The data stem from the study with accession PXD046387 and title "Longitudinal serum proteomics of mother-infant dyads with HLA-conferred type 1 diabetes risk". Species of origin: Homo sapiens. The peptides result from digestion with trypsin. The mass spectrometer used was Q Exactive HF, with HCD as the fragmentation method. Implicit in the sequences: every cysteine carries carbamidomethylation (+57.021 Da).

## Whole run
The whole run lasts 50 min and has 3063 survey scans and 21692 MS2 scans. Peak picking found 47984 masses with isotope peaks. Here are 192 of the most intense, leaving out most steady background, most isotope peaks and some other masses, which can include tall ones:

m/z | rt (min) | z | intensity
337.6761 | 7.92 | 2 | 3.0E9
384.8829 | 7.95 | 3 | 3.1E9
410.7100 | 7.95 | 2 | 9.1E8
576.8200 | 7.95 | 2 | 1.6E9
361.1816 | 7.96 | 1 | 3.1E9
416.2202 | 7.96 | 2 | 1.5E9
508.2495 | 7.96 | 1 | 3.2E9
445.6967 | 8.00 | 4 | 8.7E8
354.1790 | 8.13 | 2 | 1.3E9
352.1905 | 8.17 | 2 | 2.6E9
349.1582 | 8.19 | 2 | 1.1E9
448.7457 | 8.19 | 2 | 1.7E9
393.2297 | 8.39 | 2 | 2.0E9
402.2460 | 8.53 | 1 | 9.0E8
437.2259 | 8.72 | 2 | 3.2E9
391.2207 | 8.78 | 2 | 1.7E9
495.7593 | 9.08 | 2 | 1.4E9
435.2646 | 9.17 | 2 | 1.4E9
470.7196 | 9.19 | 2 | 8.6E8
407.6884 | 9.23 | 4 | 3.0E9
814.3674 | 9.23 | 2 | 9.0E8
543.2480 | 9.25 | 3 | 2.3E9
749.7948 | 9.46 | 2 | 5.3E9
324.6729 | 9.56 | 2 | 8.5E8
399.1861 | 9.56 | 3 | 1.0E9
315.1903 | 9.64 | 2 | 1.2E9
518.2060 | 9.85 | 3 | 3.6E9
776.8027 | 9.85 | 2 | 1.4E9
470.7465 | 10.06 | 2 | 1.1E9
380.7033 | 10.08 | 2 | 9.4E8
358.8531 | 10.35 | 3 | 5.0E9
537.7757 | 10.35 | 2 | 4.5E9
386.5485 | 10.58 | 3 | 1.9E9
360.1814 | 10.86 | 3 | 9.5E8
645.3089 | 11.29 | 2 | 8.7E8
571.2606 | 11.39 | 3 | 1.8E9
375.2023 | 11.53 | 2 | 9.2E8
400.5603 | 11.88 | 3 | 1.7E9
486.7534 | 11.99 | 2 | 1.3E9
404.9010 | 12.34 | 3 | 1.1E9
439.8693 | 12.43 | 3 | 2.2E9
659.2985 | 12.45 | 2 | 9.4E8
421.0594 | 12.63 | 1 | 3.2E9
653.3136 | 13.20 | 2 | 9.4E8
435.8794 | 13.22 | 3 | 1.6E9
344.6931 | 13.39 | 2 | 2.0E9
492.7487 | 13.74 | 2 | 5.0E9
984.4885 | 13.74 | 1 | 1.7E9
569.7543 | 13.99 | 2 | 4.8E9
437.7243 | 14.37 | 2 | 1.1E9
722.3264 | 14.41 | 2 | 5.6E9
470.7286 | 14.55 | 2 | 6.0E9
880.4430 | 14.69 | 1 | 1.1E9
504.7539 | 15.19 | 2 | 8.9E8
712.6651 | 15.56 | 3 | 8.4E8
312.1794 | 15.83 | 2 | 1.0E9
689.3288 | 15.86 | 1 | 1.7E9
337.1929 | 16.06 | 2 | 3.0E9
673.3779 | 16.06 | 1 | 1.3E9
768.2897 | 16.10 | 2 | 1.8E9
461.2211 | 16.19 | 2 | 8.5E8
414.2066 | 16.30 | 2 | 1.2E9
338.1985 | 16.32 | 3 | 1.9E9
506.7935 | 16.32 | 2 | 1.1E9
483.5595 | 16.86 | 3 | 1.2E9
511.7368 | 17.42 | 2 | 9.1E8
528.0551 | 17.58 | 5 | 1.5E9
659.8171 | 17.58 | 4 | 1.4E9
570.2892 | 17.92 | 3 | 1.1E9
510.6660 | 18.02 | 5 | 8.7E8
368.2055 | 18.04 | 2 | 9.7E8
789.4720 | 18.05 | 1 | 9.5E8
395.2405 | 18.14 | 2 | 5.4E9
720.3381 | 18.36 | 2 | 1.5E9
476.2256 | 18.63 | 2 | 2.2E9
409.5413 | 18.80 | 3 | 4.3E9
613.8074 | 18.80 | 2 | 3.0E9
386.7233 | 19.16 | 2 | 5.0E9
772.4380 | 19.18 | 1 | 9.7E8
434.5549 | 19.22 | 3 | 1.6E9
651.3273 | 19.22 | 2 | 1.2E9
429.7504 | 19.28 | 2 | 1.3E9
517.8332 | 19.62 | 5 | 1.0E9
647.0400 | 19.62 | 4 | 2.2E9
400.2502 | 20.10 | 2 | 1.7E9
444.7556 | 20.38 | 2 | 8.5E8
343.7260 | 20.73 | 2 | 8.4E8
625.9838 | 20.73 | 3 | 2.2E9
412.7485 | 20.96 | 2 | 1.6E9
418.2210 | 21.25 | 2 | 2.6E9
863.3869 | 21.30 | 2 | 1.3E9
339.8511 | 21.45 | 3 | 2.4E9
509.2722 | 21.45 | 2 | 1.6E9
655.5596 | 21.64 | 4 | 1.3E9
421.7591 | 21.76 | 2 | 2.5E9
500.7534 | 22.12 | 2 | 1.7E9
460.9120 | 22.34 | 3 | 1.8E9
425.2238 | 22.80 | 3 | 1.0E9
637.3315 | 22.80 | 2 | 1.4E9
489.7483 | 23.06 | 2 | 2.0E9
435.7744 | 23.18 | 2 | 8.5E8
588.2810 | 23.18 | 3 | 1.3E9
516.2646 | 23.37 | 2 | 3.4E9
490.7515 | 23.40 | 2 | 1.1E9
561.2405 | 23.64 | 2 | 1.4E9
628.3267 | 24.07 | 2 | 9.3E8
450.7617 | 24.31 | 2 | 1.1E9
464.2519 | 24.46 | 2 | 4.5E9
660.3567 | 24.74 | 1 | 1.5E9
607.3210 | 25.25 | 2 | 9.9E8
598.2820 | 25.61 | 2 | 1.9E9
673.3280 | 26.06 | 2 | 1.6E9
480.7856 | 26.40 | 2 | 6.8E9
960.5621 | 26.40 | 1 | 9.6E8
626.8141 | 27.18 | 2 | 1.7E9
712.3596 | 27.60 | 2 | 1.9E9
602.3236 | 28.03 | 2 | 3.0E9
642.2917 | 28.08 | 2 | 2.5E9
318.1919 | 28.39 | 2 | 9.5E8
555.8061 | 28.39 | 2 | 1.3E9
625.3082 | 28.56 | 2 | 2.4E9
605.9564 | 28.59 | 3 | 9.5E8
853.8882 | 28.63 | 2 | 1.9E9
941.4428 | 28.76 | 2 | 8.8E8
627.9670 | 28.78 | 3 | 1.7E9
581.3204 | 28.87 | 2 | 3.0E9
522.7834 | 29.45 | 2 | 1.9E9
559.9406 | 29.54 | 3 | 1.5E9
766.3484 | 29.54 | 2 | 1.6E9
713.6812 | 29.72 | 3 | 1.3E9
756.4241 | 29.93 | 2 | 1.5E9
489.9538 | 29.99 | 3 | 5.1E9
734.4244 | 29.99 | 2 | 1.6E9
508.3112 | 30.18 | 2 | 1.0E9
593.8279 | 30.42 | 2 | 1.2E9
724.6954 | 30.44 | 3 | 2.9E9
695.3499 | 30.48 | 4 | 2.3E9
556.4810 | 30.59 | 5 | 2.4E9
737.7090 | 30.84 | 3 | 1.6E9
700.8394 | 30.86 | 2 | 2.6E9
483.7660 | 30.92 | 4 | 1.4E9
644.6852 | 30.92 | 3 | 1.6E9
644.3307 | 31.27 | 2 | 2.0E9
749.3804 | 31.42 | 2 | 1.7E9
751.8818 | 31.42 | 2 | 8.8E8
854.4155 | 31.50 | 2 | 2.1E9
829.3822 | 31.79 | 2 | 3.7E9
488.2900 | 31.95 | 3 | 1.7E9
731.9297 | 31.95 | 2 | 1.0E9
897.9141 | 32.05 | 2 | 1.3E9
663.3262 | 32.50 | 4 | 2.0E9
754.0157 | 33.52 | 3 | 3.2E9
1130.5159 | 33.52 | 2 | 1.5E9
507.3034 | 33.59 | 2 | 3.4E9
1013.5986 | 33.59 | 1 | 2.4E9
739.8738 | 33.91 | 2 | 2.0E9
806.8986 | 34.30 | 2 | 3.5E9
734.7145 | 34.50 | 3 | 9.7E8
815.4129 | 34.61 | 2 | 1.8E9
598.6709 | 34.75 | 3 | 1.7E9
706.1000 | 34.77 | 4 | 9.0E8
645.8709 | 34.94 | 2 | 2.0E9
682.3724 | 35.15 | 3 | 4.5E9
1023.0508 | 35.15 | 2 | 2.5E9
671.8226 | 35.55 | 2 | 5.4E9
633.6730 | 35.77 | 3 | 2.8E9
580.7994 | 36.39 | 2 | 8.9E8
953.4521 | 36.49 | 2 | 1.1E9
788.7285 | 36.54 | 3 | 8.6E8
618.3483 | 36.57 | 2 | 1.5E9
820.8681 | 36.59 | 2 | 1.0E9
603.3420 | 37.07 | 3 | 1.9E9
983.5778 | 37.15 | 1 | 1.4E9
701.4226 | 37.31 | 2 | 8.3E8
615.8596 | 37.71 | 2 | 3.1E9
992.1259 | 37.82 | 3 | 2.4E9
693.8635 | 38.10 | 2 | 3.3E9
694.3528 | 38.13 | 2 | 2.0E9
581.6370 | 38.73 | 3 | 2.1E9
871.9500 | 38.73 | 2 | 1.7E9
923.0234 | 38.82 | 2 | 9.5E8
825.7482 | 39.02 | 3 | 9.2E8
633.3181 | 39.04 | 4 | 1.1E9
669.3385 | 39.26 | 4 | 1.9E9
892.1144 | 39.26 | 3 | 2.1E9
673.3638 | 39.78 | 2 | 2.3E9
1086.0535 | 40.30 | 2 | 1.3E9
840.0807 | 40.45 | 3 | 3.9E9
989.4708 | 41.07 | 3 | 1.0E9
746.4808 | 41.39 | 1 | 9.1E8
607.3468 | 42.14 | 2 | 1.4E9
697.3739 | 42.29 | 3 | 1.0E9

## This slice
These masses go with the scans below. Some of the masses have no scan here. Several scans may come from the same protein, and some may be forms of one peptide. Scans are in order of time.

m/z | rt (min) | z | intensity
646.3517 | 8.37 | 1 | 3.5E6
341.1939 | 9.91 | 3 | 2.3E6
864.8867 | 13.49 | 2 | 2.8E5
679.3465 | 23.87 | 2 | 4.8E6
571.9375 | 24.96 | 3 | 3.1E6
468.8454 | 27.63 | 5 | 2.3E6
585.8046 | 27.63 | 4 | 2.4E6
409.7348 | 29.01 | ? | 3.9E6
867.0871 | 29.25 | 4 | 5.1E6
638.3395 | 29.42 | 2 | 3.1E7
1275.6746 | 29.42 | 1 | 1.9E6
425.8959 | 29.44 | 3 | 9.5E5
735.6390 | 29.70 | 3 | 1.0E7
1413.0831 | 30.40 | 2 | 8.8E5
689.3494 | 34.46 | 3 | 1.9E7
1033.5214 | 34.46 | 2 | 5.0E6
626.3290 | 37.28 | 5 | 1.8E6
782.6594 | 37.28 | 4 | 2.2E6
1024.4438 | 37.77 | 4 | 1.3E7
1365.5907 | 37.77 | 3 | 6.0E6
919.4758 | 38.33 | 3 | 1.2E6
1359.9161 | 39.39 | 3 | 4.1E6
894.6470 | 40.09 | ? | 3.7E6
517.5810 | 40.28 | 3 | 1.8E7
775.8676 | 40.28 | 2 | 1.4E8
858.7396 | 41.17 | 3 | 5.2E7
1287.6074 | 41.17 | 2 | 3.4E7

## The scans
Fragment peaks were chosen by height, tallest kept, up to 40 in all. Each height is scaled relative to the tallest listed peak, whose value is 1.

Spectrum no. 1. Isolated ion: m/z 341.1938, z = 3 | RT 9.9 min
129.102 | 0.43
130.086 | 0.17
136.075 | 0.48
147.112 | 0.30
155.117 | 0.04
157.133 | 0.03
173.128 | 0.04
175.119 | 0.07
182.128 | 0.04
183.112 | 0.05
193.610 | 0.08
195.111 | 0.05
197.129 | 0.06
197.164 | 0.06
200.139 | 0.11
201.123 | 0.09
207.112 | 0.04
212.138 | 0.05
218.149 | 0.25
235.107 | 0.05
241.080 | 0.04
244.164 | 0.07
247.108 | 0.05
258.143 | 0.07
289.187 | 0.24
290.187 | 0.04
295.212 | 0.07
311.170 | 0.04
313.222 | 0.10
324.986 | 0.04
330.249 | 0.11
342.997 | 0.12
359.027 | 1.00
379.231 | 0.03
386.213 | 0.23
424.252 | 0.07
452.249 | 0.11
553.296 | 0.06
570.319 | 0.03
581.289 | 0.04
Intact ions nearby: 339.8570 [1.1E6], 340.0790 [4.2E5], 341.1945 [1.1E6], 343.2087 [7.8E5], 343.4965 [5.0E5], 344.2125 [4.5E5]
Leading candidate: KALQEYAAK
ID confidence: confident
Protein: Complement component C6 (C6, P13671)
Fragment annotation:
| m/z | ion |
|---|---|
| 147.112 | y1+ +K |
| 218.149 | y2+ +A |
| 289.187 | y3+ +A |
| 452.249 | y4+ +Y |
| 581.289 | y5+ +E |
| 200.139 | b2+ +KA |
| 313.222 | b3+ +L |
| 570.319 | b5+ +QE |
| 129.102 | y1-H2O+ |
| 130.086 | y1-NH3+ |
| 201.123 | y2-NH3+ |
| 182.128 | b2-H2O+ |
| 183.112 | b2-NH3+ |
| 295.212 | b3-H2O+ |
| 424.252 | b4-NH3+ |
| 212.138 | b4-H2O++ |
| 553.296 | b5-NH3+ |
| 207.112 | int. YA-CO |
| 235.107 | int. YA |
| 136.075 | Imm-Y |

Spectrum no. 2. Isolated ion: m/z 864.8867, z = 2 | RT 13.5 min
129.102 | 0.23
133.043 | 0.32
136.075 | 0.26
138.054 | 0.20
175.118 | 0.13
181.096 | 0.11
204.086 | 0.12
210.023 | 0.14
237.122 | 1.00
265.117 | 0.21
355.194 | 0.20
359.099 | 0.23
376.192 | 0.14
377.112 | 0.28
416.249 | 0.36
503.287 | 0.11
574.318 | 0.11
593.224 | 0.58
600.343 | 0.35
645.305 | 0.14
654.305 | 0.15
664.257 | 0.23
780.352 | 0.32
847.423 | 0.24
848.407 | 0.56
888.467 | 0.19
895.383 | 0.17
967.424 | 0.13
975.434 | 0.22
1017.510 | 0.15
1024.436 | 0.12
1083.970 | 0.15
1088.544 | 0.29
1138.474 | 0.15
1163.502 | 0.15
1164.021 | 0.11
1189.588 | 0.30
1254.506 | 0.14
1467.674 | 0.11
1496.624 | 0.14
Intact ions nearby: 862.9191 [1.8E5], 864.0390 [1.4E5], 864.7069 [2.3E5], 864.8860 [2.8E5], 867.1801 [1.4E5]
Leading candidate: CTDYTAECKPQVTR
ID confidence: confident
Protein: Vitronectin (VTN, P04004)
Fragment annotation:
| m/z | ion |
|---|---|
| 175.118 | y1+ +R |
| 503.287 | y4+ +QVT |
| 600.343 | y5+ +P |
| 888.467 | y7+ +CK |
| 1017.510 | y8+ +E |
| 1088.544 | y9+ +A |
| 1189.588 | y10+ +T |
| 1467.674 | y12+ +DY |
| 377.112 | b3+ +CTD |
| 359.099 | b3-H2O+ |
| 133.043 | a1+ |
| 136.075 | Imm-Y |

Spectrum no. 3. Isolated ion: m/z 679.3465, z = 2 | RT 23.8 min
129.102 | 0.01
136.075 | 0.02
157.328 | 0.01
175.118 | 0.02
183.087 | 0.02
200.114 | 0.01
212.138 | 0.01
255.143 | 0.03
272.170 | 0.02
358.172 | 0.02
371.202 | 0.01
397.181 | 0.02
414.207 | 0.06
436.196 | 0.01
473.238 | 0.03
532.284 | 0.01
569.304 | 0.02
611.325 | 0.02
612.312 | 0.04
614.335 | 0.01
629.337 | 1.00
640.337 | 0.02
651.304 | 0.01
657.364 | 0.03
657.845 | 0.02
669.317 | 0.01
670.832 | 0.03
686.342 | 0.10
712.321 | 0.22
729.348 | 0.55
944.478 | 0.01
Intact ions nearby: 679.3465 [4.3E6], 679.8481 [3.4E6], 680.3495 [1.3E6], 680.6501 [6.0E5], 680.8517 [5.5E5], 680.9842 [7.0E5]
Leading candidate: [+43.0058]-RVDTVDPPYPR
ID confidence: probable
Protein: Vitronectin (VTN, P04004)
Fragment annotation:
| m/z | ion |
|---|---|
| 175.118 | y1+ +R |
| 272.170 | y2+ +P |
| 532.284 | y4+ +PY |
| 629.337 | y5+ +P |
| 944.478 | y8+ +TVD |
| 200.114 | b1+ +[+43.0058]-R |
| 414.207 | b3+ +VD |
| 729.348 | b6+ +TVD |
| 255.143 | y2-NH3+ |
| 612.312 | y5-NH3+ |
| 397.181 | b3-NH3+ |
| 712.321 | b6-NH3+ |
| 670.832 | p-NH3++ |
| 358.172 | int. PPY |
| 136.075 | Imm-Y |

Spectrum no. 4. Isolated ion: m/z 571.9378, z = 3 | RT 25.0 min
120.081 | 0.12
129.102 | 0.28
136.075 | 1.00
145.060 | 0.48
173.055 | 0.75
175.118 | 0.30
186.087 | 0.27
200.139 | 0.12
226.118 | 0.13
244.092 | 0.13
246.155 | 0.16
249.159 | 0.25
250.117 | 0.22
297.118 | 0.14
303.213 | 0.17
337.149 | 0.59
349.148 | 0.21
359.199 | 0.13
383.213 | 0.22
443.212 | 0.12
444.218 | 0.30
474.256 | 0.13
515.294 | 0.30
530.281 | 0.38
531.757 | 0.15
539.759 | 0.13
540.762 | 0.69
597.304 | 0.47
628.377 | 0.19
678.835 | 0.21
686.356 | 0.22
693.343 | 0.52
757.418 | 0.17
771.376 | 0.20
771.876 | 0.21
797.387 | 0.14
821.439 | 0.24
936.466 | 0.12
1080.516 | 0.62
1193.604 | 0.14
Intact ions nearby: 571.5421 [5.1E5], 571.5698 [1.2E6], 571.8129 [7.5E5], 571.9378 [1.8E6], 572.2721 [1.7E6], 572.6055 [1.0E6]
Leading candidate: [+43.0058]-EANYIGSDKYFHAR
ID confidence: probable
Protein: Serum amyloid A-2 protein (SAA2, P0DJI9) (or a close relative)
Fragment annotation:
| m/z | ion |
|---|---|
| 175.118 | y1+ +R |
| 246.155 | y2+ +A |
| 383.213 | y3+ +H |
| 530.281 | y4+ +F |
| 693.343 | y5+ +Y |
| 821.439 | y6+ +K |
| 936.466 | y7+ +D |
| 1080.516 | y9+ +GS |
| 540.762 | y9++ |
| 1193.604 | y10+ +I |
| 597.304 | y10++ |
| 678.835 | y11++ +Y |
| 771.376 | y13++ +AN |
| 173.055 | b1+ +[+43.0058]-E |
| 244.092 | b2+ +A |
| 531.757 | y9-H2O++ |
| 145.060 | a1+ |
| 186.087 | int. AN |
| 349.148 | int. ANY |
| 120.081 | Imm-F |
| 136.075 | Imm-Y |
| 771.876 | y13++ 13C |

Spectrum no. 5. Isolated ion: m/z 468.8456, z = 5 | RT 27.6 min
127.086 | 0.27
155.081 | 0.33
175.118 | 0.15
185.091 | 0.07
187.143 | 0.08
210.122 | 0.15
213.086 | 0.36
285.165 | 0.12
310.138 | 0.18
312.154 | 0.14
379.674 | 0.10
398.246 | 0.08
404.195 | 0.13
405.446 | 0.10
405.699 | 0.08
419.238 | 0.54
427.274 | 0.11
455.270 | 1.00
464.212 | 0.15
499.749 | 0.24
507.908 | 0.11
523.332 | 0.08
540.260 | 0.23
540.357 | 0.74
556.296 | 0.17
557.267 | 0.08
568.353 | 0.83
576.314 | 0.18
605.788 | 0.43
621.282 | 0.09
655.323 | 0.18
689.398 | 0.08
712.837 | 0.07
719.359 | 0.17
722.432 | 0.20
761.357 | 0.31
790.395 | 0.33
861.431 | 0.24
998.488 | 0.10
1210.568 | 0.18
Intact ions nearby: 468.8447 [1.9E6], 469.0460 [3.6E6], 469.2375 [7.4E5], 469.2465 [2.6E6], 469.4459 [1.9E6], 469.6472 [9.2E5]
Leading candidate: RQLGLPGPPDVPDHAAYHPFR
ID confidence: confident
Protein: Inter-alpha-trypsin inhibitor heavy chain H4 (ITIH4, Q14624)
Fragment annotation:
| m/z | ion |
|---|---|
| 175.118 | y1+ +R |
| 419.238 | y3+ +PF |
| 210.122 | y3++ |
| 556.296 | y4+ +H |
| 719.359 | y5+ +Y |
| 790.395 | y6+ +A |
| 861.431 | y7+ +A |
| 998.488 | y8+ +H |
| 499.749 | y8++ |
| 557.267 | y9++ +D |
| 1210.568 | y10+ +P |
| 605.788 | y10++ |
| 404.195 | y10+++ |
| 655.323 | y11++ +V |
| 712.837 | y12++ +D |
| 761.357 | y13++ +P |
| 507.908 | y13+++ |
| 540.260 | y14+++ +P |
| 285.165 | b2+ +RQ |
| 398.246 | b3+ +L |
| 455.270 | b4+ +G |
| 568.353 | b5+ +L |
| 722.432 | b7+ +PG |
| 427.274 | a4+ |
| 540.357 | a5+ |
| 127.086 | int. PG-CO |
| 155.081 | int. PG |
| 185.091 | int. PD-CO |
| 213.086 | int. PD |
| 310.138 | int. PPD |
| 312.154 | int. PDV |
| 464.212 | int. PGPPD |
| 621.282 | int. PPDVPD |

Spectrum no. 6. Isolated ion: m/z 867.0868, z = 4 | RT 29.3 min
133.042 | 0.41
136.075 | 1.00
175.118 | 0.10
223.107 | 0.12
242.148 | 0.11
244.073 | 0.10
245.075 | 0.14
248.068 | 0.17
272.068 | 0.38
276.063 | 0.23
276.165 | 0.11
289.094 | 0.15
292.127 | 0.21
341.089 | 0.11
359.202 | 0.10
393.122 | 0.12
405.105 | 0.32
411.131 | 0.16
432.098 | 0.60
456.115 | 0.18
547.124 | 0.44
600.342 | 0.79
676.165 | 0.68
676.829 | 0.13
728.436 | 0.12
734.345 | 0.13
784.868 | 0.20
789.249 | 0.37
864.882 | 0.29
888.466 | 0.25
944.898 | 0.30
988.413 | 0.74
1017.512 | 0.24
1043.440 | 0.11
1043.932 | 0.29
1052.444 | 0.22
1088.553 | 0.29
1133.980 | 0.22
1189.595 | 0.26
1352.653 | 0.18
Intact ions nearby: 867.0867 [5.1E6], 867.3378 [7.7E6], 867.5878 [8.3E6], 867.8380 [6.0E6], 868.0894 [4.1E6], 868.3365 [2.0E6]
Against scan 2, this peptide measures about 1736.56 Da heavier. Shared peaks include scan 2's y1+, y5+, y7+, y8+, y9+ and y10+.
Leading candidate: CQ[-17.0265]CDELCSYYQSCCTDYTAECKPQVTR
ID confidence: likely
Protein: Vitronectin (VTN, P04004), if the peptide is right
Fragment annotation:
| m/z | ion |
|---|---|
| 175.118 | y1+ +R |
| 276.165 | y2+ +T |
| 600.342 | y5+ +PQV |
| 728.436 | y6+ +K |
| 888.466 | y7+ +C |
| 1017.512 | y8+ +E |
| 1088.553 | y9+ +A |
| 1189.595 | y10+ +T |
| 1352.653 | y11+ +Y |
| 676.829 | y11++ |
| 734.345 | y12++ +D |
| 784.868 | y13++ +T |
| 864.882 | y14++ +C |
| 944.898 | y15++ +C |
| 988.413 | y16++ +S |
| 1052.444 | y17++ +Q |
| 1133.980 | y18++ +Y |
| 272.068 | b2+ +CQ[-17.0265] |
| 432.098 | b3+ +C |
| 547.124 | b4+ +D |
| 676.165 | b5+ +E |
| 789.249 | b6+ +L |
| 1043.440 | y17-H2O++ |
| 1043.932 | y17-NH3++ |
| 133.042 | a1+ |
| 244.073 | a2+ |
| 245.075 | int. DE |
| 248.068 | int. CS |
| 276.063 | int. CD |
| 292.127 | int. YQ |
| 393.122 | int. CSY-H2O |
| 405.105 | int. CDE |
| 411.131 | int. CSY |
| 136.075 | Imm-Y |

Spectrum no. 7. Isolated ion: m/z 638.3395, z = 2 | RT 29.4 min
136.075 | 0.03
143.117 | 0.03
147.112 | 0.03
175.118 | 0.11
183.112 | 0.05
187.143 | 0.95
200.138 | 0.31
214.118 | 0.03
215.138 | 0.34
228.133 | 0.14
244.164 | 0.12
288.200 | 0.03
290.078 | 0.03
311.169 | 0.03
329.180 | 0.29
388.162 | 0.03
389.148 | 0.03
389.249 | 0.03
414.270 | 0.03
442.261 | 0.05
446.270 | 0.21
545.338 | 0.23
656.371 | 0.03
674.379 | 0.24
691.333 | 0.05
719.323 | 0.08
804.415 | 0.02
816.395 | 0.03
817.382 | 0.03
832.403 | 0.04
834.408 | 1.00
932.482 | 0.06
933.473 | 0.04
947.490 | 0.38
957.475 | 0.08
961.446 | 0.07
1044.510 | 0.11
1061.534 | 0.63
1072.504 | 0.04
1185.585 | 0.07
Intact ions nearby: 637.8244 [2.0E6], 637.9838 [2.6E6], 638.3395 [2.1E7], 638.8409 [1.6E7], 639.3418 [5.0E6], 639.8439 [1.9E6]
Leading candidate: TLNICEVGTIR
ID confidence: confident
Protein: Complement component C6 (C6, P13671)
Fragment annotation:
| m/z | ion |
|---|---|
| 175.118 | y1+ +R |
| 288.200 | y2+ +I |
| 389.249 | y3+ +T |
| 446.270 | y4+ +G |
| 545.338 | y5+ +V |
| 674.379 | y6+ +E |
| 834.408 | y7+ +C |
| 947.490 | y8+ +I |
| 1061.534 | y9+ +N |
| 215.138 | b2+ +TL |
| 329.180 | b3+ +N |
| 442.261 | b4+ +I |
| 656.371 | y6-H2O+ |
| 816.395 | y7-H2O+ |
| 817.382 | y7-NH3+ |
| 1044.510 | y9-NH3+ |
| 311.169 | b3-H2O+ |
| 187.143 | a2+ |
| 414.270 | a4+ |
| 200.138 | int. LN-CO |
| 228.133 | int. LN |
| 290.078 | int. CE |
| 388.162 | int. NIC |
| 389.148 | int. CEV |

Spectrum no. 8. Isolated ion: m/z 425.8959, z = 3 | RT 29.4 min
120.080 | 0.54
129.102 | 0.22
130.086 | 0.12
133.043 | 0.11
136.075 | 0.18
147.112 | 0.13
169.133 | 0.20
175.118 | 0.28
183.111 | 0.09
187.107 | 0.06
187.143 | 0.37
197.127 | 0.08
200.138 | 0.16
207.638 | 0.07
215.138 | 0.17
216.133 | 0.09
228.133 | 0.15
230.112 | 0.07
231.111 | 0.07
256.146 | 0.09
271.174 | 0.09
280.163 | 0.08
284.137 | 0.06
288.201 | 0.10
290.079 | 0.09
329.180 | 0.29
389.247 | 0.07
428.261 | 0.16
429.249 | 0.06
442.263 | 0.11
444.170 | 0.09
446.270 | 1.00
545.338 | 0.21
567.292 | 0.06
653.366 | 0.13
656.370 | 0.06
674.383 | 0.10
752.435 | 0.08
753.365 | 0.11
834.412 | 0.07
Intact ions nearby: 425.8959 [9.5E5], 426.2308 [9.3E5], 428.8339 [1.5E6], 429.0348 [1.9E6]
The same neutral mass as scan 7, at another charge and at about the same time. Recurring here: that scan's b4+, y1+, y2+, y3+, y4+, y5+, y6+ and y7+.
Leading candidate: TLNICEVGTIR
ID confidence: confident
Protein: Complement component C6 (C6, P13671)
Fragment annotation:
| m/z | ion |
|---|---|
| 175.118 | y1+ +R |
| 288.201 | y2+ +I |
| 389.247 | y3+ +T |
| 446.270 | y4+ +G |
| 545.338 | y5+ +V |
| 674.383 | y6+ +E |
| 834.412 | y7+ +C |
| 215.138 | b2+ +TL |
| 329.180 | b3+ +N |
| 442.263 | b4+ +I |
| 271.174 | y2-NH3+ |
| 428.261 | y4-H2O+ |
| 656.370 | y6-H2O+ |
| 197.127 | b2-H2O+ |
| 187.143 | a2+ |
| 200.138 | int. LN-CO |
| 228.133 | int. LN |
| 290.079 | int. CE |
| 133.043 | Imm-C(cam) |

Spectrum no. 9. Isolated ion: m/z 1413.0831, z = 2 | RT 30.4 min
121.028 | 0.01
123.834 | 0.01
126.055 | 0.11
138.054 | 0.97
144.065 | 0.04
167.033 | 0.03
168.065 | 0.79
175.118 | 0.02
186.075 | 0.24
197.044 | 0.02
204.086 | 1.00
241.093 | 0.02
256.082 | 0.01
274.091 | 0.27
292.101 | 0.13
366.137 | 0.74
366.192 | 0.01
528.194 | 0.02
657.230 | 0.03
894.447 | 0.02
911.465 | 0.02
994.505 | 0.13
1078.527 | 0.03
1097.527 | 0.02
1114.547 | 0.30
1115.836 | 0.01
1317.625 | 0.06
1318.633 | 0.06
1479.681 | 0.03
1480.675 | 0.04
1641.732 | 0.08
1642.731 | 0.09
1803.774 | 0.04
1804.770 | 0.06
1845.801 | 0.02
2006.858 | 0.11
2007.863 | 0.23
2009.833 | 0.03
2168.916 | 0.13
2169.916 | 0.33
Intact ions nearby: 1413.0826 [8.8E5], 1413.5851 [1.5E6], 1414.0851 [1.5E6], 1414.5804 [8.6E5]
Leading candidate: unidentified

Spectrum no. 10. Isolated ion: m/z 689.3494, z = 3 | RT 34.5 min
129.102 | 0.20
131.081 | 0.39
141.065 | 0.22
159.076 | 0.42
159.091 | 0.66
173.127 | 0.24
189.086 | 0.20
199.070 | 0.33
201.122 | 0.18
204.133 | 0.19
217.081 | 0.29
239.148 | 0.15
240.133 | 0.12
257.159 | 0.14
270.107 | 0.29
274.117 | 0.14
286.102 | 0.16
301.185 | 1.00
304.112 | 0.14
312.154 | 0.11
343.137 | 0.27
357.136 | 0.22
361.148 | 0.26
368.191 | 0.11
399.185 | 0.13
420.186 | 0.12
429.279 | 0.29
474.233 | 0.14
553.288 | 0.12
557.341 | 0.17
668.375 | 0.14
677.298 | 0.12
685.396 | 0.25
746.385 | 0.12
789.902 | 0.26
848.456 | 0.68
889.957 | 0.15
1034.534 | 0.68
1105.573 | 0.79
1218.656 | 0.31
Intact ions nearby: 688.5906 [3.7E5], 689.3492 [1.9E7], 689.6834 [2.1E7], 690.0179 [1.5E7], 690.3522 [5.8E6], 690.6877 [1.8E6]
Leading candidate: ASQ[+0.9840]SISSWLAWYQQKPGK
ID confidence: confident
Protein: Immunoglobulin kappa variable 1-5 (IGKV1-5, P01602)
Fragment annotation:
| m/z | ion |
|---|---|
| 204.133 | y2+ +GK |
| 301.185 | y3+ +P |
| 429.279 | y4+ +K |
| 557.341 | y5+ +Q |
| 685.396 | y6+ +Q |
| 848.456 | y7+ +Y |
| 1034.534 | y8+ +W |
| 1105.573 | y9+ +A |
| 553.288 | y9++ |
| 1218.656 | y10+ +L |
| 746.385 | y12++ +SW |
| 789.902 | y13++ +S |
| 889.957 | y15++ +SI |
| 159.076 | b2+ +AS |
| 129.102 | y1-H2O+ |
| 668.375 | y6-NH3+ |
| 141.065 | b2-H2O+ |
| 270.107 | b3-H2O+ |
| 357.136 | b4-H2O+ |
| 131.081 | a2+ |
| 173.127 | int. SI-CO |
| 189.086 | int. SQ[+0.9840]-CO |
| 199.070 | int. SQ[+0.9840]-H2O |
| 201.122 | int. SI |
| 217.081 | int. SQ[+0.9840] |
| 257.159 | int. QK |
| 274.117 | int. SW |
| 286.102 | int. SQ[+0.9840]S-H2O |
| 304.112 | int. SQ[+0.9840]S |
| 343.137 | int. SSW-H2O |
| 361.148 | int. SSW |
| 420.186 | int. YQQ |
| 474.233 | int. ISSW |
| 159.091 | Imm-W |

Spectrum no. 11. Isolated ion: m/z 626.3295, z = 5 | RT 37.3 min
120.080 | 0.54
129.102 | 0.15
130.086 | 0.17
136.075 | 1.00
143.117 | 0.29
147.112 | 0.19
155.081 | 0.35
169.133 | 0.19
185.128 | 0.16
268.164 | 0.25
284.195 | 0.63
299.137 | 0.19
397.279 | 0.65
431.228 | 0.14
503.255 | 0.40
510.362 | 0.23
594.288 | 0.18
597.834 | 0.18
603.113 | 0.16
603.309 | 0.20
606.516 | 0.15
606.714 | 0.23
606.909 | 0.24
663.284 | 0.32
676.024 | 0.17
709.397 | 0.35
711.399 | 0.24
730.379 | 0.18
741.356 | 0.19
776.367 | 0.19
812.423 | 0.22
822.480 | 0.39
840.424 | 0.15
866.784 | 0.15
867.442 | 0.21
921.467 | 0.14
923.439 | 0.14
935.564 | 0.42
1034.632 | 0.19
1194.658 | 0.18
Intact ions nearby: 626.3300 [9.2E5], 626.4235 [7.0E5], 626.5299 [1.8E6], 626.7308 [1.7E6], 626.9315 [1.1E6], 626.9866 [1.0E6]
Leading candidate: VPGLYYFVYHASHTANLCVLLYRSGVK
ID confidence: probable
Protein: Complement C1q subcomponent subunit C (C1QC, P02747)
Fragment annotation:
| m/z | ion |
|---|---|
| 147.112 | y1+ +K |
| 709.397 | y6+ |
| 822.480 | y7+ +L |
| 935.564 | y8+ +L |
| 1034.632 | y9+ +V |
| 1194.658 | y10+ +C |
| 597.834 | y10++ |
| 711.399 | y12++ +NL |
| 676.024 | y18+++ |
| 730.379 | y19+++ +Y |
| 812.423 | y21+++ +FV |
| 866.784 | y22+++ +Y |
| 606.516 | y26^5 |
| 840.424 | b7+ |
| 129.102 | y1-H2O+ |
| 130.086 | y1-NH3+ |
| 169.133 | a2+ |
| 155.081 | int. PG |
| 268.164 | int. PGL |
| 431.228 | int. PGLY |
| 594.288 | int. PGLYY |
| 741.356 | int. PGLYYF |
| 120.080 | Imm-F |
| 136.075 | Imm-Y |
| 606.714 | y26^5 13C |
| 606.909 | y26^5 13C2 |

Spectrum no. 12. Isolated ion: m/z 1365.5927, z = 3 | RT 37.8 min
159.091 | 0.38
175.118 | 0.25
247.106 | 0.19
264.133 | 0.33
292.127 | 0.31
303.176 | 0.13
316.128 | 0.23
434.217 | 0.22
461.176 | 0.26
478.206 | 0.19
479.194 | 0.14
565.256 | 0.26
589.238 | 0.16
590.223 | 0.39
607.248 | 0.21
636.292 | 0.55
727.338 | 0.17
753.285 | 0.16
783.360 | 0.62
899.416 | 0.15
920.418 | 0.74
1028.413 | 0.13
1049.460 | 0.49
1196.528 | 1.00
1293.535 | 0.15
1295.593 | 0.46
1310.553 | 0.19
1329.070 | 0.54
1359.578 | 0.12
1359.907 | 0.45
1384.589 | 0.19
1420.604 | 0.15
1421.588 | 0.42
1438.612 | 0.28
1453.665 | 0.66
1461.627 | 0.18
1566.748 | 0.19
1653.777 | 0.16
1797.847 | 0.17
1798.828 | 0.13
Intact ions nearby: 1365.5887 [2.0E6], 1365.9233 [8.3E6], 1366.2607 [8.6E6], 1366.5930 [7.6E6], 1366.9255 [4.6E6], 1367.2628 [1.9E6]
Leading candidate: QYWEYQFQHQPSQEECEGSSLSAVFEHFAMMQR
ID confidence: confident
Protein: Vitronectin (VTN, P04004)
Fragment annotation:
| m/z | ion |
|---|---|
| 175.118 | y1+ +R |
| 303.176 | y2+ +Q |
| 434.217 | y3+ +M |
| 565.256 | y4+ +M |
| 636.292 | y5+ +A |
| 783.360 | y6+ +F |
| 920.418 | y7+ +H |
| 1049.460 | y8+ +E |
| 1196.528 | y9+ +F |
| 1295.593 | y10+ +V |
| 1453.665 | y12+ +SA |
| 727.338 | y12++ |
| 1566.748 | y13+ +L |
| 1653.777 | y14+ +S |
| 1797.847 | y16+ +GS |
| 899.416 | y16++ |
| 1329.070 | y23++ |
| 1461.627 | y25++ +HQ |
| 292.127 | b2+ +QY |
| 478.206 | b3+ +W |
| 607.248 | b4+ +E |
| 1310.553 | b9+ |
| 1438.612 | b10+ +Q |
| 1384.589 | y24-NH3++ |
| 461.176 | b3-NH3+ |
| 589.238 | b4-H2O+ |
| 590.223 | b4-NH3+ |
| 753.285 | b5-NH3+ |
| 1028.413 | b7-NH3+ |
| 1293.535 | b9-NH3+ |
| 1420.604 | b10-H2O+ |
| 1421.588 | b10-NH3+ |
| 264.133 | a2+ |
| 1359.578 | p-H2O+++ |
| 1359.907 | p-NH3+++ |
| 316.128 | int. WE |
| 479.194 | int. YWE |
| 159.091 | Imm-W |

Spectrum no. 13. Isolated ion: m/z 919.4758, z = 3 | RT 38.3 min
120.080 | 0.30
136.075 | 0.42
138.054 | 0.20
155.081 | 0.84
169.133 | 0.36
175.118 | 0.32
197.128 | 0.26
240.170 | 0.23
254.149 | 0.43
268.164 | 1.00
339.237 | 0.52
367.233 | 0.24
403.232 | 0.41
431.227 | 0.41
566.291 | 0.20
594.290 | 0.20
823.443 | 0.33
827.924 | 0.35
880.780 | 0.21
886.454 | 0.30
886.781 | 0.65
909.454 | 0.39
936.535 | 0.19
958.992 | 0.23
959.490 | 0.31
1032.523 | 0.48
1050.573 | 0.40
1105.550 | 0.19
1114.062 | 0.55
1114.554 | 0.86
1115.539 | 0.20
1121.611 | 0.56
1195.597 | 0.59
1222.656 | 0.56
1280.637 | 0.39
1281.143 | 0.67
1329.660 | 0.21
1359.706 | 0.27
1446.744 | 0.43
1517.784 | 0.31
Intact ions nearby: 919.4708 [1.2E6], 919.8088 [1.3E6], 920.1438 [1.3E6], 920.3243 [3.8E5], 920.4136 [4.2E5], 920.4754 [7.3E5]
Leading candidate: VPGLYYFVYHASHTANLCVLLYR
ID confidence: confident
Protein: Complement C1q subcomponent subunit C (C1QC, P02747)
Fragment annotation:
| m/z | ion |
|---|---|
| 175.118 | y1+ +R |
| 823.443 | y6+ |
| 936.535 | y7+ +L |
| 1050.573 | y8+ +N |
| 1121.611 | y9+ +A |
| 1222.656 | y10+ +T |
| 1359.706 | y11+ +H |
| 1446.744 | y12+ +S |
| 1517.784 | y13+ +A |
| 827.924 | y14++ +H |
| 909.454 | y15++ +Y |
| 958.992 | y16++ +V |
| 1032.523 | y17++ +F |
| 1114.062 | y18++ +Y |
| 1195.597 | y19++ +Y |
| 1280.637 | y21++ +GL |
| 197.128 | b2+ +VP |
| 254.149 | b3+ +G |
| 367.233 | b4+ +L |
| 1105.550 | y18-NH3++ |
| 169.133 | a2+ |
| 339.237 | a4+ |
| 155.081 | int. PG |
| 268.164 | int. PGL |
| 431.227 | int. PGLY |
| 594.290 | int. PGLYY |
| 120.080 | Imm-F |
| 136.075 | Imm-Y |
| 959.490 | y16++ 13C |
| 1114.554 | y18++ 13C |
| 1281.143 | y21++ 13C |

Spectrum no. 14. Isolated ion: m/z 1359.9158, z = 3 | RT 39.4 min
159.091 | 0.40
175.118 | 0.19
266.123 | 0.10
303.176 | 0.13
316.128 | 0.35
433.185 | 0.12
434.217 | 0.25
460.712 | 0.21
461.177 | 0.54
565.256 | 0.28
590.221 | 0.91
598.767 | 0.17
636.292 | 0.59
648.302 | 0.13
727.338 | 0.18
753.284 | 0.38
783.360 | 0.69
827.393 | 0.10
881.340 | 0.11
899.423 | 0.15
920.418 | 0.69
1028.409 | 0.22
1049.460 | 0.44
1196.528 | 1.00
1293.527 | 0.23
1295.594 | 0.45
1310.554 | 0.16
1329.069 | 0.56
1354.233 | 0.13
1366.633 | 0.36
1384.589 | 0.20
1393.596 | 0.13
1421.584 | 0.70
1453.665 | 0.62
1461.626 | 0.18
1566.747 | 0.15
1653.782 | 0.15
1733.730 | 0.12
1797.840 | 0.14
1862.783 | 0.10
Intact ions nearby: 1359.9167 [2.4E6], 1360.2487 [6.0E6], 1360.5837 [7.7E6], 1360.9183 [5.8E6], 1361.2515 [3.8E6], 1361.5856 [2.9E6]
Against scan 12, the neutral mass is about 17.03 Da lighter. The peaks in common include scan 12's y12+, y12++, y13+, y14+, y16+, y16++, y23++ and y25++. Moved by the same mass: that scan's b3+ to 461.177, b4+ to 590.221, b9+ to 1293.527, b10+ to 1421.584.
Leading candidate: [-17.0265]-QYWEYQFQHQPSQEECEGSSLSAVFEHFAMMQR
ID confidence: confident
Protein: Vitronectin (VTN, P04004)
Fragment annotation:
| m/z | ion |
|---|---|
| 175.118 | y1+ +R |
| 303.176 | y2+ +Q |
| 434.217 | y3+ +M |
| 565.256 | y4+ +M |
| 636.292 | y5+ +A |
| 783.360 | y6+ +F |
| 920.418 | y7+ +H |
| 460.712 | y7++ |
| 1049.460 | y8+ +E |
| 1196.528 | y9+ +F |
| 598.767 | y9++ |
| 1295.594 | y10+ +V |
| 648.302 | y10++ |
| 1366.633 | y11+ +A |
| 1453.665 | y12+ +S |
| 727.338 | y12++ |
| 1566.747 | y13+ +L |
| 1653.782 | y14+ +S |
| 827.393 | y14++ |
| 1797.840 | y16+ +GS |
| 899.423 | y16++ |
| 1329.069 | y23++ |
| 1461.626 | y25++ +HQ |
| 461.177 | b3+ +[-17.0265]-QYW |
| 590.221 | b4+ +E |
| 753.284 | b5+ +Y |
| 881.340 | b6+ +Q |
| 1028.409 | b7+ +F |
| 1293.527 | b9+ +QH |
| 1421.584 | b10+ +Q |
| 1733.730 | b13+ +PSQ |
| 1862.783 | b14+ +E |
| 1384.589 | y24-NH3++ |
| 433.185 | a3+ |
| 1393.596 | a10+ |
| 1354.233 | p-NH3+++ |
| 266.123 | int. QH |
| 316.128 | int. WE |
| 159.091 | Imm-W |

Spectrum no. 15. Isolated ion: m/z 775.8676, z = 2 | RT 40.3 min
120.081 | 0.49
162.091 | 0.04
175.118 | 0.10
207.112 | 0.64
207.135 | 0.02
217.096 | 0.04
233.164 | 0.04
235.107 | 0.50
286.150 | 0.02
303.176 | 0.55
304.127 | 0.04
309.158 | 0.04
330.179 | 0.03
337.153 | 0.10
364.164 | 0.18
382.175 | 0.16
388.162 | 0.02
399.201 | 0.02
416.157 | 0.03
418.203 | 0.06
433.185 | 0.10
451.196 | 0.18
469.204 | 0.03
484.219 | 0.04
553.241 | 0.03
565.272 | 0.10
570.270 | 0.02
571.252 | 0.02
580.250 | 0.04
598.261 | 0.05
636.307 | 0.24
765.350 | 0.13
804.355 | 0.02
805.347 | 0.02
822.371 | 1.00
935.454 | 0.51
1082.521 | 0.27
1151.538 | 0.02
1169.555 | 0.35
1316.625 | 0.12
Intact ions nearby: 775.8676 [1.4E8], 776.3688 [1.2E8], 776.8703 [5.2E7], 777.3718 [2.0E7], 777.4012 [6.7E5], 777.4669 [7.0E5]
Leading candidate: SFFSFLGEAFDGAR
ID confidence: confident
Protein: Serum amyloid A-2 protein (SAA2, P0DJI9) (or a close relative)
Fragment annotation:
| m/z | ion |
|---|---|
| 175.118 | y1+ +R |
| 303.176 | y3+ +GA |
| 418.203 | y4+ +D |
| 565.272 | y5+ +F |
| 636.307 | y6+ +A |
| 765.350 | y7+ +E |
| 822.371 | y8+ +G |
| 935.454 | y9+ +L |
| 1082.521 | y10+ +F |
| 1169.555 | y11+ +S |
| 1316.625 | y12+ +F |
| 235.107 | b2+ +SF |
| 382.175 | b3+ +F |
| 469.204 | b4+ +S |
| 286.150 | y3-NH3+ |
| 804.355 | y8-H2O+ |
| 805.347 | y8-NH3+ |
| 1151.538 | y11-H2O+ |
| 217.096 | b2-H2O+ |
| 364.164 | b3-H2O+ |
| 451.196 | b4-H2O+ |
| 598.261 | b5-H2O+ |
| 207.112 | a2+ |
| 120.081 | Imm-F |

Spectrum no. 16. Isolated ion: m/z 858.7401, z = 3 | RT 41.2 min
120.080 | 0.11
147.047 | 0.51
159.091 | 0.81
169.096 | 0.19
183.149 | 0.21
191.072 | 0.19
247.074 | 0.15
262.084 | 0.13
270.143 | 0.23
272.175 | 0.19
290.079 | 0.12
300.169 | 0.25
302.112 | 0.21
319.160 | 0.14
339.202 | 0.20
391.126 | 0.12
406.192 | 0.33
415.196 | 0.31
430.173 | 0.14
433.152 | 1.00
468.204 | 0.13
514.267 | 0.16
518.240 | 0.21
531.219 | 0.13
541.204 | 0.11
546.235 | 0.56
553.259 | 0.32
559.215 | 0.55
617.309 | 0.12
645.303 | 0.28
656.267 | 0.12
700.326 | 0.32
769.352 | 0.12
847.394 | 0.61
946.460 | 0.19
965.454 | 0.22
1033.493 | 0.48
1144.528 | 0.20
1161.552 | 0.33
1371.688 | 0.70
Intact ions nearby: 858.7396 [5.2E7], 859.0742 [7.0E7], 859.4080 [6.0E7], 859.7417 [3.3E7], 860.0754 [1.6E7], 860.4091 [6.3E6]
Leading candidate: MDWLVPATCEPIQSVFFFSGDK
ID confidence: confident
Protein: Vitronectin (VTN, P04004)
Fragment annotation:
| m/z | ion |
|---|---|
| 319.160 | y3+ +GDK |
| 406.192 | y4+ +S |
| 553.259 | y5+ +F |
| 700.326 | y6+ +F |
| 847.394 | y7+ +F |
| 946.460 | y8+ +V |
| 1033.493 | y9+ +S |
| 1161.552 | y10+ +Q |
| 1371.688 | y12+ +PI |
| 965.454 | y17++ |
| 247.074 | b2+ +MD |
| 433.152 | b3+ +W |
| 546.235 | b4+ +L |
| 645.303 | b5+ +V |
| 415.196 | y7-H2O++ |
| 1144.528 | y10-NH3+ |
| 518.240 | a4+ |
| 617.309 | a5+ |
| 169.096 | int. PA |
| 262.084 | int. TC |
| 270.143 | int. PAT |
| 272.175 | int. WL-CO |
| 290.079 | int. CE |
| 300.169 | int. WL |
| 302.112 | int. DW |
| 339.202 | int. PIQ |
| 391.126 | int. TCE |
| 430.173 | int. PATC |
| 514.267 | int. DWLV |
| 559.215 | int. PATCE |
| 656.267 | int. PATCEP |
| 120.080 | Imm-F |
| 159.091 | Imm-W |

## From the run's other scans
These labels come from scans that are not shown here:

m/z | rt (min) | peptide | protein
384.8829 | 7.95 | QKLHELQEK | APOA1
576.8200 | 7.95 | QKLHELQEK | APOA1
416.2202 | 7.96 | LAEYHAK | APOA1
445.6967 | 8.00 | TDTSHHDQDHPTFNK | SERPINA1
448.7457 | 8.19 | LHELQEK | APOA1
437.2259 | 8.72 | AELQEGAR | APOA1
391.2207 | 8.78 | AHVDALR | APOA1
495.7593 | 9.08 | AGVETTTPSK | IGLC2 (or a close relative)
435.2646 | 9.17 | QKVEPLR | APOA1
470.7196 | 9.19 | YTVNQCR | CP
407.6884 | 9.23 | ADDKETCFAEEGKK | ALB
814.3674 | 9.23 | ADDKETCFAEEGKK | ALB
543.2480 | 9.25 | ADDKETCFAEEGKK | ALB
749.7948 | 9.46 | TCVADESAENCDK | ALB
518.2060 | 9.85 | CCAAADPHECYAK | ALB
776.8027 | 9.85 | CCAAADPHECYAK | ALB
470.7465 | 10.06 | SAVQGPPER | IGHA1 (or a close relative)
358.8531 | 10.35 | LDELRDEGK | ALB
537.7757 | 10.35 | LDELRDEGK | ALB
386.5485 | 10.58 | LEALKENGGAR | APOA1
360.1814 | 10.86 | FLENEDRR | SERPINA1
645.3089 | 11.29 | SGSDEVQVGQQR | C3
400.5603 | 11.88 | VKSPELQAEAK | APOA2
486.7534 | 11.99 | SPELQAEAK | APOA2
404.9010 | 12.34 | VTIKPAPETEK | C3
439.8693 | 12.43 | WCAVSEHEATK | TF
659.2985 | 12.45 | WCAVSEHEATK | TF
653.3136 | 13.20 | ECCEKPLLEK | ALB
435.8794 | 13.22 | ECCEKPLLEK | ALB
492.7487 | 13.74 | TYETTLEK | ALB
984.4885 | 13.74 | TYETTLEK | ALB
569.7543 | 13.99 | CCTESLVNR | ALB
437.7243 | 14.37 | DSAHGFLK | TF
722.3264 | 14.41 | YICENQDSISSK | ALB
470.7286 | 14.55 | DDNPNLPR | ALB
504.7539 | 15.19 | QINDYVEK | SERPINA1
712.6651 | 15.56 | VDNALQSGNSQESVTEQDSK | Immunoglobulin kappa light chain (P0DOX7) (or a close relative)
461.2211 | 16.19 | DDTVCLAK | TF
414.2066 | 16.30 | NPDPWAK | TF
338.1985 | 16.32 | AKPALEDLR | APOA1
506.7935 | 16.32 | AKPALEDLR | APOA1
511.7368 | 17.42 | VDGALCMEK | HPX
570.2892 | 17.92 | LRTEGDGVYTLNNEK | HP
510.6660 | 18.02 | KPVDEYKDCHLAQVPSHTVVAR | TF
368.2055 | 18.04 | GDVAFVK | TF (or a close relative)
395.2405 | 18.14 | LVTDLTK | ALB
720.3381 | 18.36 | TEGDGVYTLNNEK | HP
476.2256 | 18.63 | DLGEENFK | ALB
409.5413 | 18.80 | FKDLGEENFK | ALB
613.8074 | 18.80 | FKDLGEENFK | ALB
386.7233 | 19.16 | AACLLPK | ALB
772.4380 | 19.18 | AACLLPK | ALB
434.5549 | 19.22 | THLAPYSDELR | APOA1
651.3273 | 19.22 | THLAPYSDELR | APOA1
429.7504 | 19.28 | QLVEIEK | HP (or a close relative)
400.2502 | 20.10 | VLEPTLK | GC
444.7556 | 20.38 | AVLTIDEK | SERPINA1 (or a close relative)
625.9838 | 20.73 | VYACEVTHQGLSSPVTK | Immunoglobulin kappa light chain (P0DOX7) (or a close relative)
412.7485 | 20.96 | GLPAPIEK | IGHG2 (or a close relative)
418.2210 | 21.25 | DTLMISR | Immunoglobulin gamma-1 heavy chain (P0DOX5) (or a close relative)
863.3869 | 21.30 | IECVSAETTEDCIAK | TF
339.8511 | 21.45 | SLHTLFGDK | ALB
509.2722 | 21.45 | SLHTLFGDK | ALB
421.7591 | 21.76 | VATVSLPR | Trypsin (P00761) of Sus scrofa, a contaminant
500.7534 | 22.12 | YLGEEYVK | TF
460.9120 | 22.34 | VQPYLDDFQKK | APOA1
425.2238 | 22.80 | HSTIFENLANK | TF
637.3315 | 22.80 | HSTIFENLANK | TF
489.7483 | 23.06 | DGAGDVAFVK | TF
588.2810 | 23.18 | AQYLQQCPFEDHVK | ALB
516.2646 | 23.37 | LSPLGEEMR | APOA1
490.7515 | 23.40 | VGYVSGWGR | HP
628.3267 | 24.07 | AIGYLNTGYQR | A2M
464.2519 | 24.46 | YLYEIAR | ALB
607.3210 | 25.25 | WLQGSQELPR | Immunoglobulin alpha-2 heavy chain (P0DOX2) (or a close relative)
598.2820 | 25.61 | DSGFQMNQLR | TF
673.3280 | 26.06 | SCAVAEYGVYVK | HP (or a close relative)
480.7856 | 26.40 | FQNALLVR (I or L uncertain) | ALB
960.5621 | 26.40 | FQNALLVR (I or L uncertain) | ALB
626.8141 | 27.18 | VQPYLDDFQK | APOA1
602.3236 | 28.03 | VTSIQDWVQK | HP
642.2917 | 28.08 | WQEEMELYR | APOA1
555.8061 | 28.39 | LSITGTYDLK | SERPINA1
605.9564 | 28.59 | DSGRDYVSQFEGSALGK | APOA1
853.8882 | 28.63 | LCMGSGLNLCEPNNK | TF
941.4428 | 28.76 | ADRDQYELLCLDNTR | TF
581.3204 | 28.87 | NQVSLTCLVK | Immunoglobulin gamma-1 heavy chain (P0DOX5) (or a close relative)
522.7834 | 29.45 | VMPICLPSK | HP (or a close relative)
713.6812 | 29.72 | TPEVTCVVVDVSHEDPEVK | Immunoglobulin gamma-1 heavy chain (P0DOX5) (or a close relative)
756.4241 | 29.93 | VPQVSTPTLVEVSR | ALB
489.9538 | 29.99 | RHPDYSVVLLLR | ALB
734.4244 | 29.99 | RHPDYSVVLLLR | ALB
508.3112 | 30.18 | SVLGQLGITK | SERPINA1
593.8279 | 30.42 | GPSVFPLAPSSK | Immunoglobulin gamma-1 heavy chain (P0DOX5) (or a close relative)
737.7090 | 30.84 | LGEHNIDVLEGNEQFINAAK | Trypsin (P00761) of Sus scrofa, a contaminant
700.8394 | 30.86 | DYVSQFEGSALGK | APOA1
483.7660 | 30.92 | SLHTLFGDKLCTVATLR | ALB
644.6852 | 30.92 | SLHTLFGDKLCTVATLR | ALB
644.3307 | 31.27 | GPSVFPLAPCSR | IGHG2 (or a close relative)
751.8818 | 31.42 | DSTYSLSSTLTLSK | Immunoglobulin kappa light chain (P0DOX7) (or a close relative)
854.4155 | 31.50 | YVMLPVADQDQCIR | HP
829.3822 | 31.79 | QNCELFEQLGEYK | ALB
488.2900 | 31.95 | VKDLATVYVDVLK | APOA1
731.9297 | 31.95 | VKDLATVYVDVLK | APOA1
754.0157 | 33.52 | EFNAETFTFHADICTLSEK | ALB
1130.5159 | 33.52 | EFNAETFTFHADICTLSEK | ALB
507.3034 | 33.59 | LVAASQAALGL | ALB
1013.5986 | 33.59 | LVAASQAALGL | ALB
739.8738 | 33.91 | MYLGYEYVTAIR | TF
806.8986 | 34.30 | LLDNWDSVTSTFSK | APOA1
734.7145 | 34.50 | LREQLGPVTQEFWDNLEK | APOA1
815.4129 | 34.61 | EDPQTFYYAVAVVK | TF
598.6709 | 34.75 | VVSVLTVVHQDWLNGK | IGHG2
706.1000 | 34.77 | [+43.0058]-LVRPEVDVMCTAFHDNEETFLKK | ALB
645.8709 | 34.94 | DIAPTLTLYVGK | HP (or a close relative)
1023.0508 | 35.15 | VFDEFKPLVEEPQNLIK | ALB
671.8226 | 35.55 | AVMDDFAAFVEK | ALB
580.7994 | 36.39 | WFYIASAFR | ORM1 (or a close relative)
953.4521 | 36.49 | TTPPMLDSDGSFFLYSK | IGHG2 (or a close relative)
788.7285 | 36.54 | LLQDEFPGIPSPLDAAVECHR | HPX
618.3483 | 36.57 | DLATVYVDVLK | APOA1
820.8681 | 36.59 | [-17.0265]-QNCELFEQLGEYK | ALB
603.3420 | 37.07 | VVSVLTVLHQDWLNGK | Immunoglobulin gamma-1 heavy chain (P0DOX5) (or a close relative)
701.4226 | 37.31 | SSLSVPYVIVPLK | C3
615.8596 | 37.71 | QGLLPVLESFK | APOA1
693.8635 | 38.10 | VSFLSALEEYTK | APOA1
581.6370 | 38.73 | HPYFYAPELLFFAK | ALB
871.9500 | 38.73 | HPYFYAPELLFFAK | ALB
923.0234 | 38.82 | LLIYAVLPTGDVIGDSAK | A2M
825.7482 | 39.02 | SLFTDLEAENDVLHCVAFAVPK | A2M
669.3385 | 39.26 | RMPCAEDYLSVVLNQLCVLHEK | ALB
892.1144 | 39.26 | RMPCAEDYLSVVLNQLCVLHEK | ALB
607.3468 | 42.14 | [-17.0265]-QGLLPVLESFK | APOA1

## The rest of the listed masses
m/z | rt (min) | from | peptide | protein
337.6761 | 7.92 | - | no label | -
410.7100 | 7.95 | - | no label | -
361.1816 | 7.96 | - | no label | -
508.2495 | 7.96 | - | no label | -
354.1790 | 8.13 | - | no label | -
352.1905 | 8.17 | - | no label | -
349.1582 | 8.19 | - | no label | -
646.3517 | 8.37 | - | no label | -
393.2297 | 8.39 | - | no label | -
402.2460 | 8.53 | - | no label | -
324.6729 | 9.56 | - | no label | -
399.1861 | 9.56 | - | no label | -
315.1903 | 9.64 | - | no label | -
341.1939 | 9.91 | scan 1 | KALQEYAAK | C6
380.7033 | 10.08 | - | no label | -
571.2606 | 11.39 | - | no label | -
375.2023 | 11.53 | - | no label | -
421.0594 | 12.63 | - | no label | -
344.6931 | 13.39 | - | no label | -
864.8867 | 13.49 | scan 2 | CTDYTAECKPQVTR | VTN
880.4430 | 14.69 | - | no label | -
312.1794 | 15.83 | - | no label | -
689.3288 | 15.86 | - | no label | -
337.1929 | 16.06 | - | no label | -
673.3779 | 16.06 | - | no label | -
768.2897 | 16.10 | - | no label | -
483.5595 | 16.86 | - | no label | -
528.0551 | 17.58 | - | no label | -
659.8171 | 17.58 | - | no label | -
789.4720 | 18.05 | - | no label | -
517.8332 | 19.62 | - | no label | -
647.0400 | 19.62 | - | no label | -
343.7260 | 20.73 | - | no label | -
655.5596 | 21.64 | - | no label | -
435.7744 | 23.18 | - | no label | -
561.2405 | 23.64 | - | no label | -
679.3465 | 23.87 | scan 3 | [+43.0058]-RVDTVDPPYPR | VTN
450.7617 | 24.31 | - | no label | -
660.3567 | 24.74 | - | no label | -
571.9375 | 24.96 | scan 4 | [+43.0058]-EANYIGSDKYFHAR | SAA2 (or a close relative)
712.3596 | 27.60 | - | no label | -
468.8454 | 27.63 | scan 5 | RQLGLPGPPDVPDHAAYHPFR | ITIH4
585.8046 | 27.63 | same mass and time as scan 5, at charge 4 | RQLGLPGPPDVPDHAAYHPFR | ITIH4
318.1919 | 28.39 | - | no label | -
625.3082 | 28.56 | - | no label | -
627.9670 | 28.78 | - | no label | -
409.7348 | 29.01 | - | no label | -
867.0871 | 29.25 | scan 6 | CQ[-17.0265]CDELCSYYQSCCTDYTAECKPQVTR (uncertain) | VTN, if the peptide is right
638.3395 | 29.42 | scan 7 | TLNICEVGTIR | C6
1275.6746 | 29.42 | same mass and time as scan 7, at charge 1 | TLNICEVGTIR | C6
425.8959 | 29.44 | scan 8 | TLNICEVGTIR | C6
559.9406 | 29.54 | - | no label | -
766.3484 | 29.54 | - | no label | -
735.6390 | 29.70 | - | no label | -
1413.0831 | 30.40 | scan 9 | no label | -
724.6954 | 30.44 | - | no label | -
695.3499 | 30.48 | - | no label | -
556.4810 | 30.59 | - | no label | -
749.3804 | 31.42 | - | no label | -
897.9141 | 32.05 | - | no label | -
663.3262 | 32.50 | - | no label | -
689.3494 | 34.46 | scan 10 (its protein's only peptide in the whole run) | ASQ[+0.9840]SISSWLAWYQQKPGK | IGKV1-5 (rests on one peptide)
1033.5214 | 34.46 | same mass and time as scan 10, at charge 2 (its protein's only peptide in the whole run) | ASQ[+0.9840]SISSWLAWYQQKPGK | IGKV1-5 (rests on one peptide)
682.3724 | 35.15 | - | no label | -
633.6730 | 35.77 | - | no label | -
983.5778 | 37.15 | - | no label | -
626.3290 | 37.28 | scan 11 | VPGLYYFVYHASHTANLCVLLYRSGVK | C1QC
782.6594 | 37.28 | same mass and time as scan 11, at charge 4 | VPGLYYFVYHASHTANLCVLLYRSGVK | C1QC
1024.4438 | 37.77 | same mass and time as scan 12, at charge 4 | QYWEYQFQHQPSQEECEGSSLSAVFEHFAMMQR | VTN
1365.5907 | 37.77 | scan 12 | QYWEYQFQHQPSQEECEGSSLSAVFEHFAMMQR | VTN
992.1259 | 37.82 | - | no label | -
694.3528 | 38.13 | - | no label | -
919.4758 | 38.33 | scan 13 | VPGLYYFVYHASHTANLCVLLYR | C1QC
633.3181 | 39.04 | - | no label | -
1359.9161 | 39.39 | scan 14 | [-17.0265]-QYWEYQFQHQPSQEECEGSSLSAVFEHFAMMQR | VTN
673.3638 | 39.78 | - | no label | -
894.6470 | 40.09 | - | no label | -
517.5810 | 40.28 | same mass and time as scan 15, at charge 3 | SFFSFLGEAFDGAR | SAA2 (or a close relative)
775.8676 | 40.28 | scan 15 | SFFSFLGEAFDGAR | SAA2 (or a close relative)
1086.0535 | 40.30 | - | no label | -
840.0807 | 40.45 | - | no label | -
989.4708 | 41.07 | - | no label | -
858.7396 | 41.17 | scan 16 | MDWLVPATCEPIQSVFFFSGDK | VTN
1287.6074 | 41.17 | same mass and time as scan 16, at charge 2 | MDWLVPATCEPIQSVFFFSGDK | VTN
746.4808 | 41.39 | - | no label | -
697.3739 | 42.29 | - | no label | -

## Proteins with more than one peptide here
- Scans 1, 7 and 8: 2 peptides of Complement component C6 (C6, P13671). These scans cover residues 509-517 and 908-918 of its 934 residues.
- Scans 2, 3, 12, 14 and 16: 4 peptides of Vitronectin (VTN, P04004). These scans cover residues 51-64, 278-310, 422-443 and 453-463 of its 478 residues. Scan 6 may belong here too.
- Scans 4 and 15: 2 peptides of Serum amyloid A-2 protein (SAA2, P0DJI9). These scans cover residues 20-33 and 44-57 of its 122 residues. Each could also come from a close relative.
- Scans 11 and 13: 2 peptides of Complement C1q subcomponent subunit C (C1QC, P02747). These scans cover residues 162-188 of its 245 residues.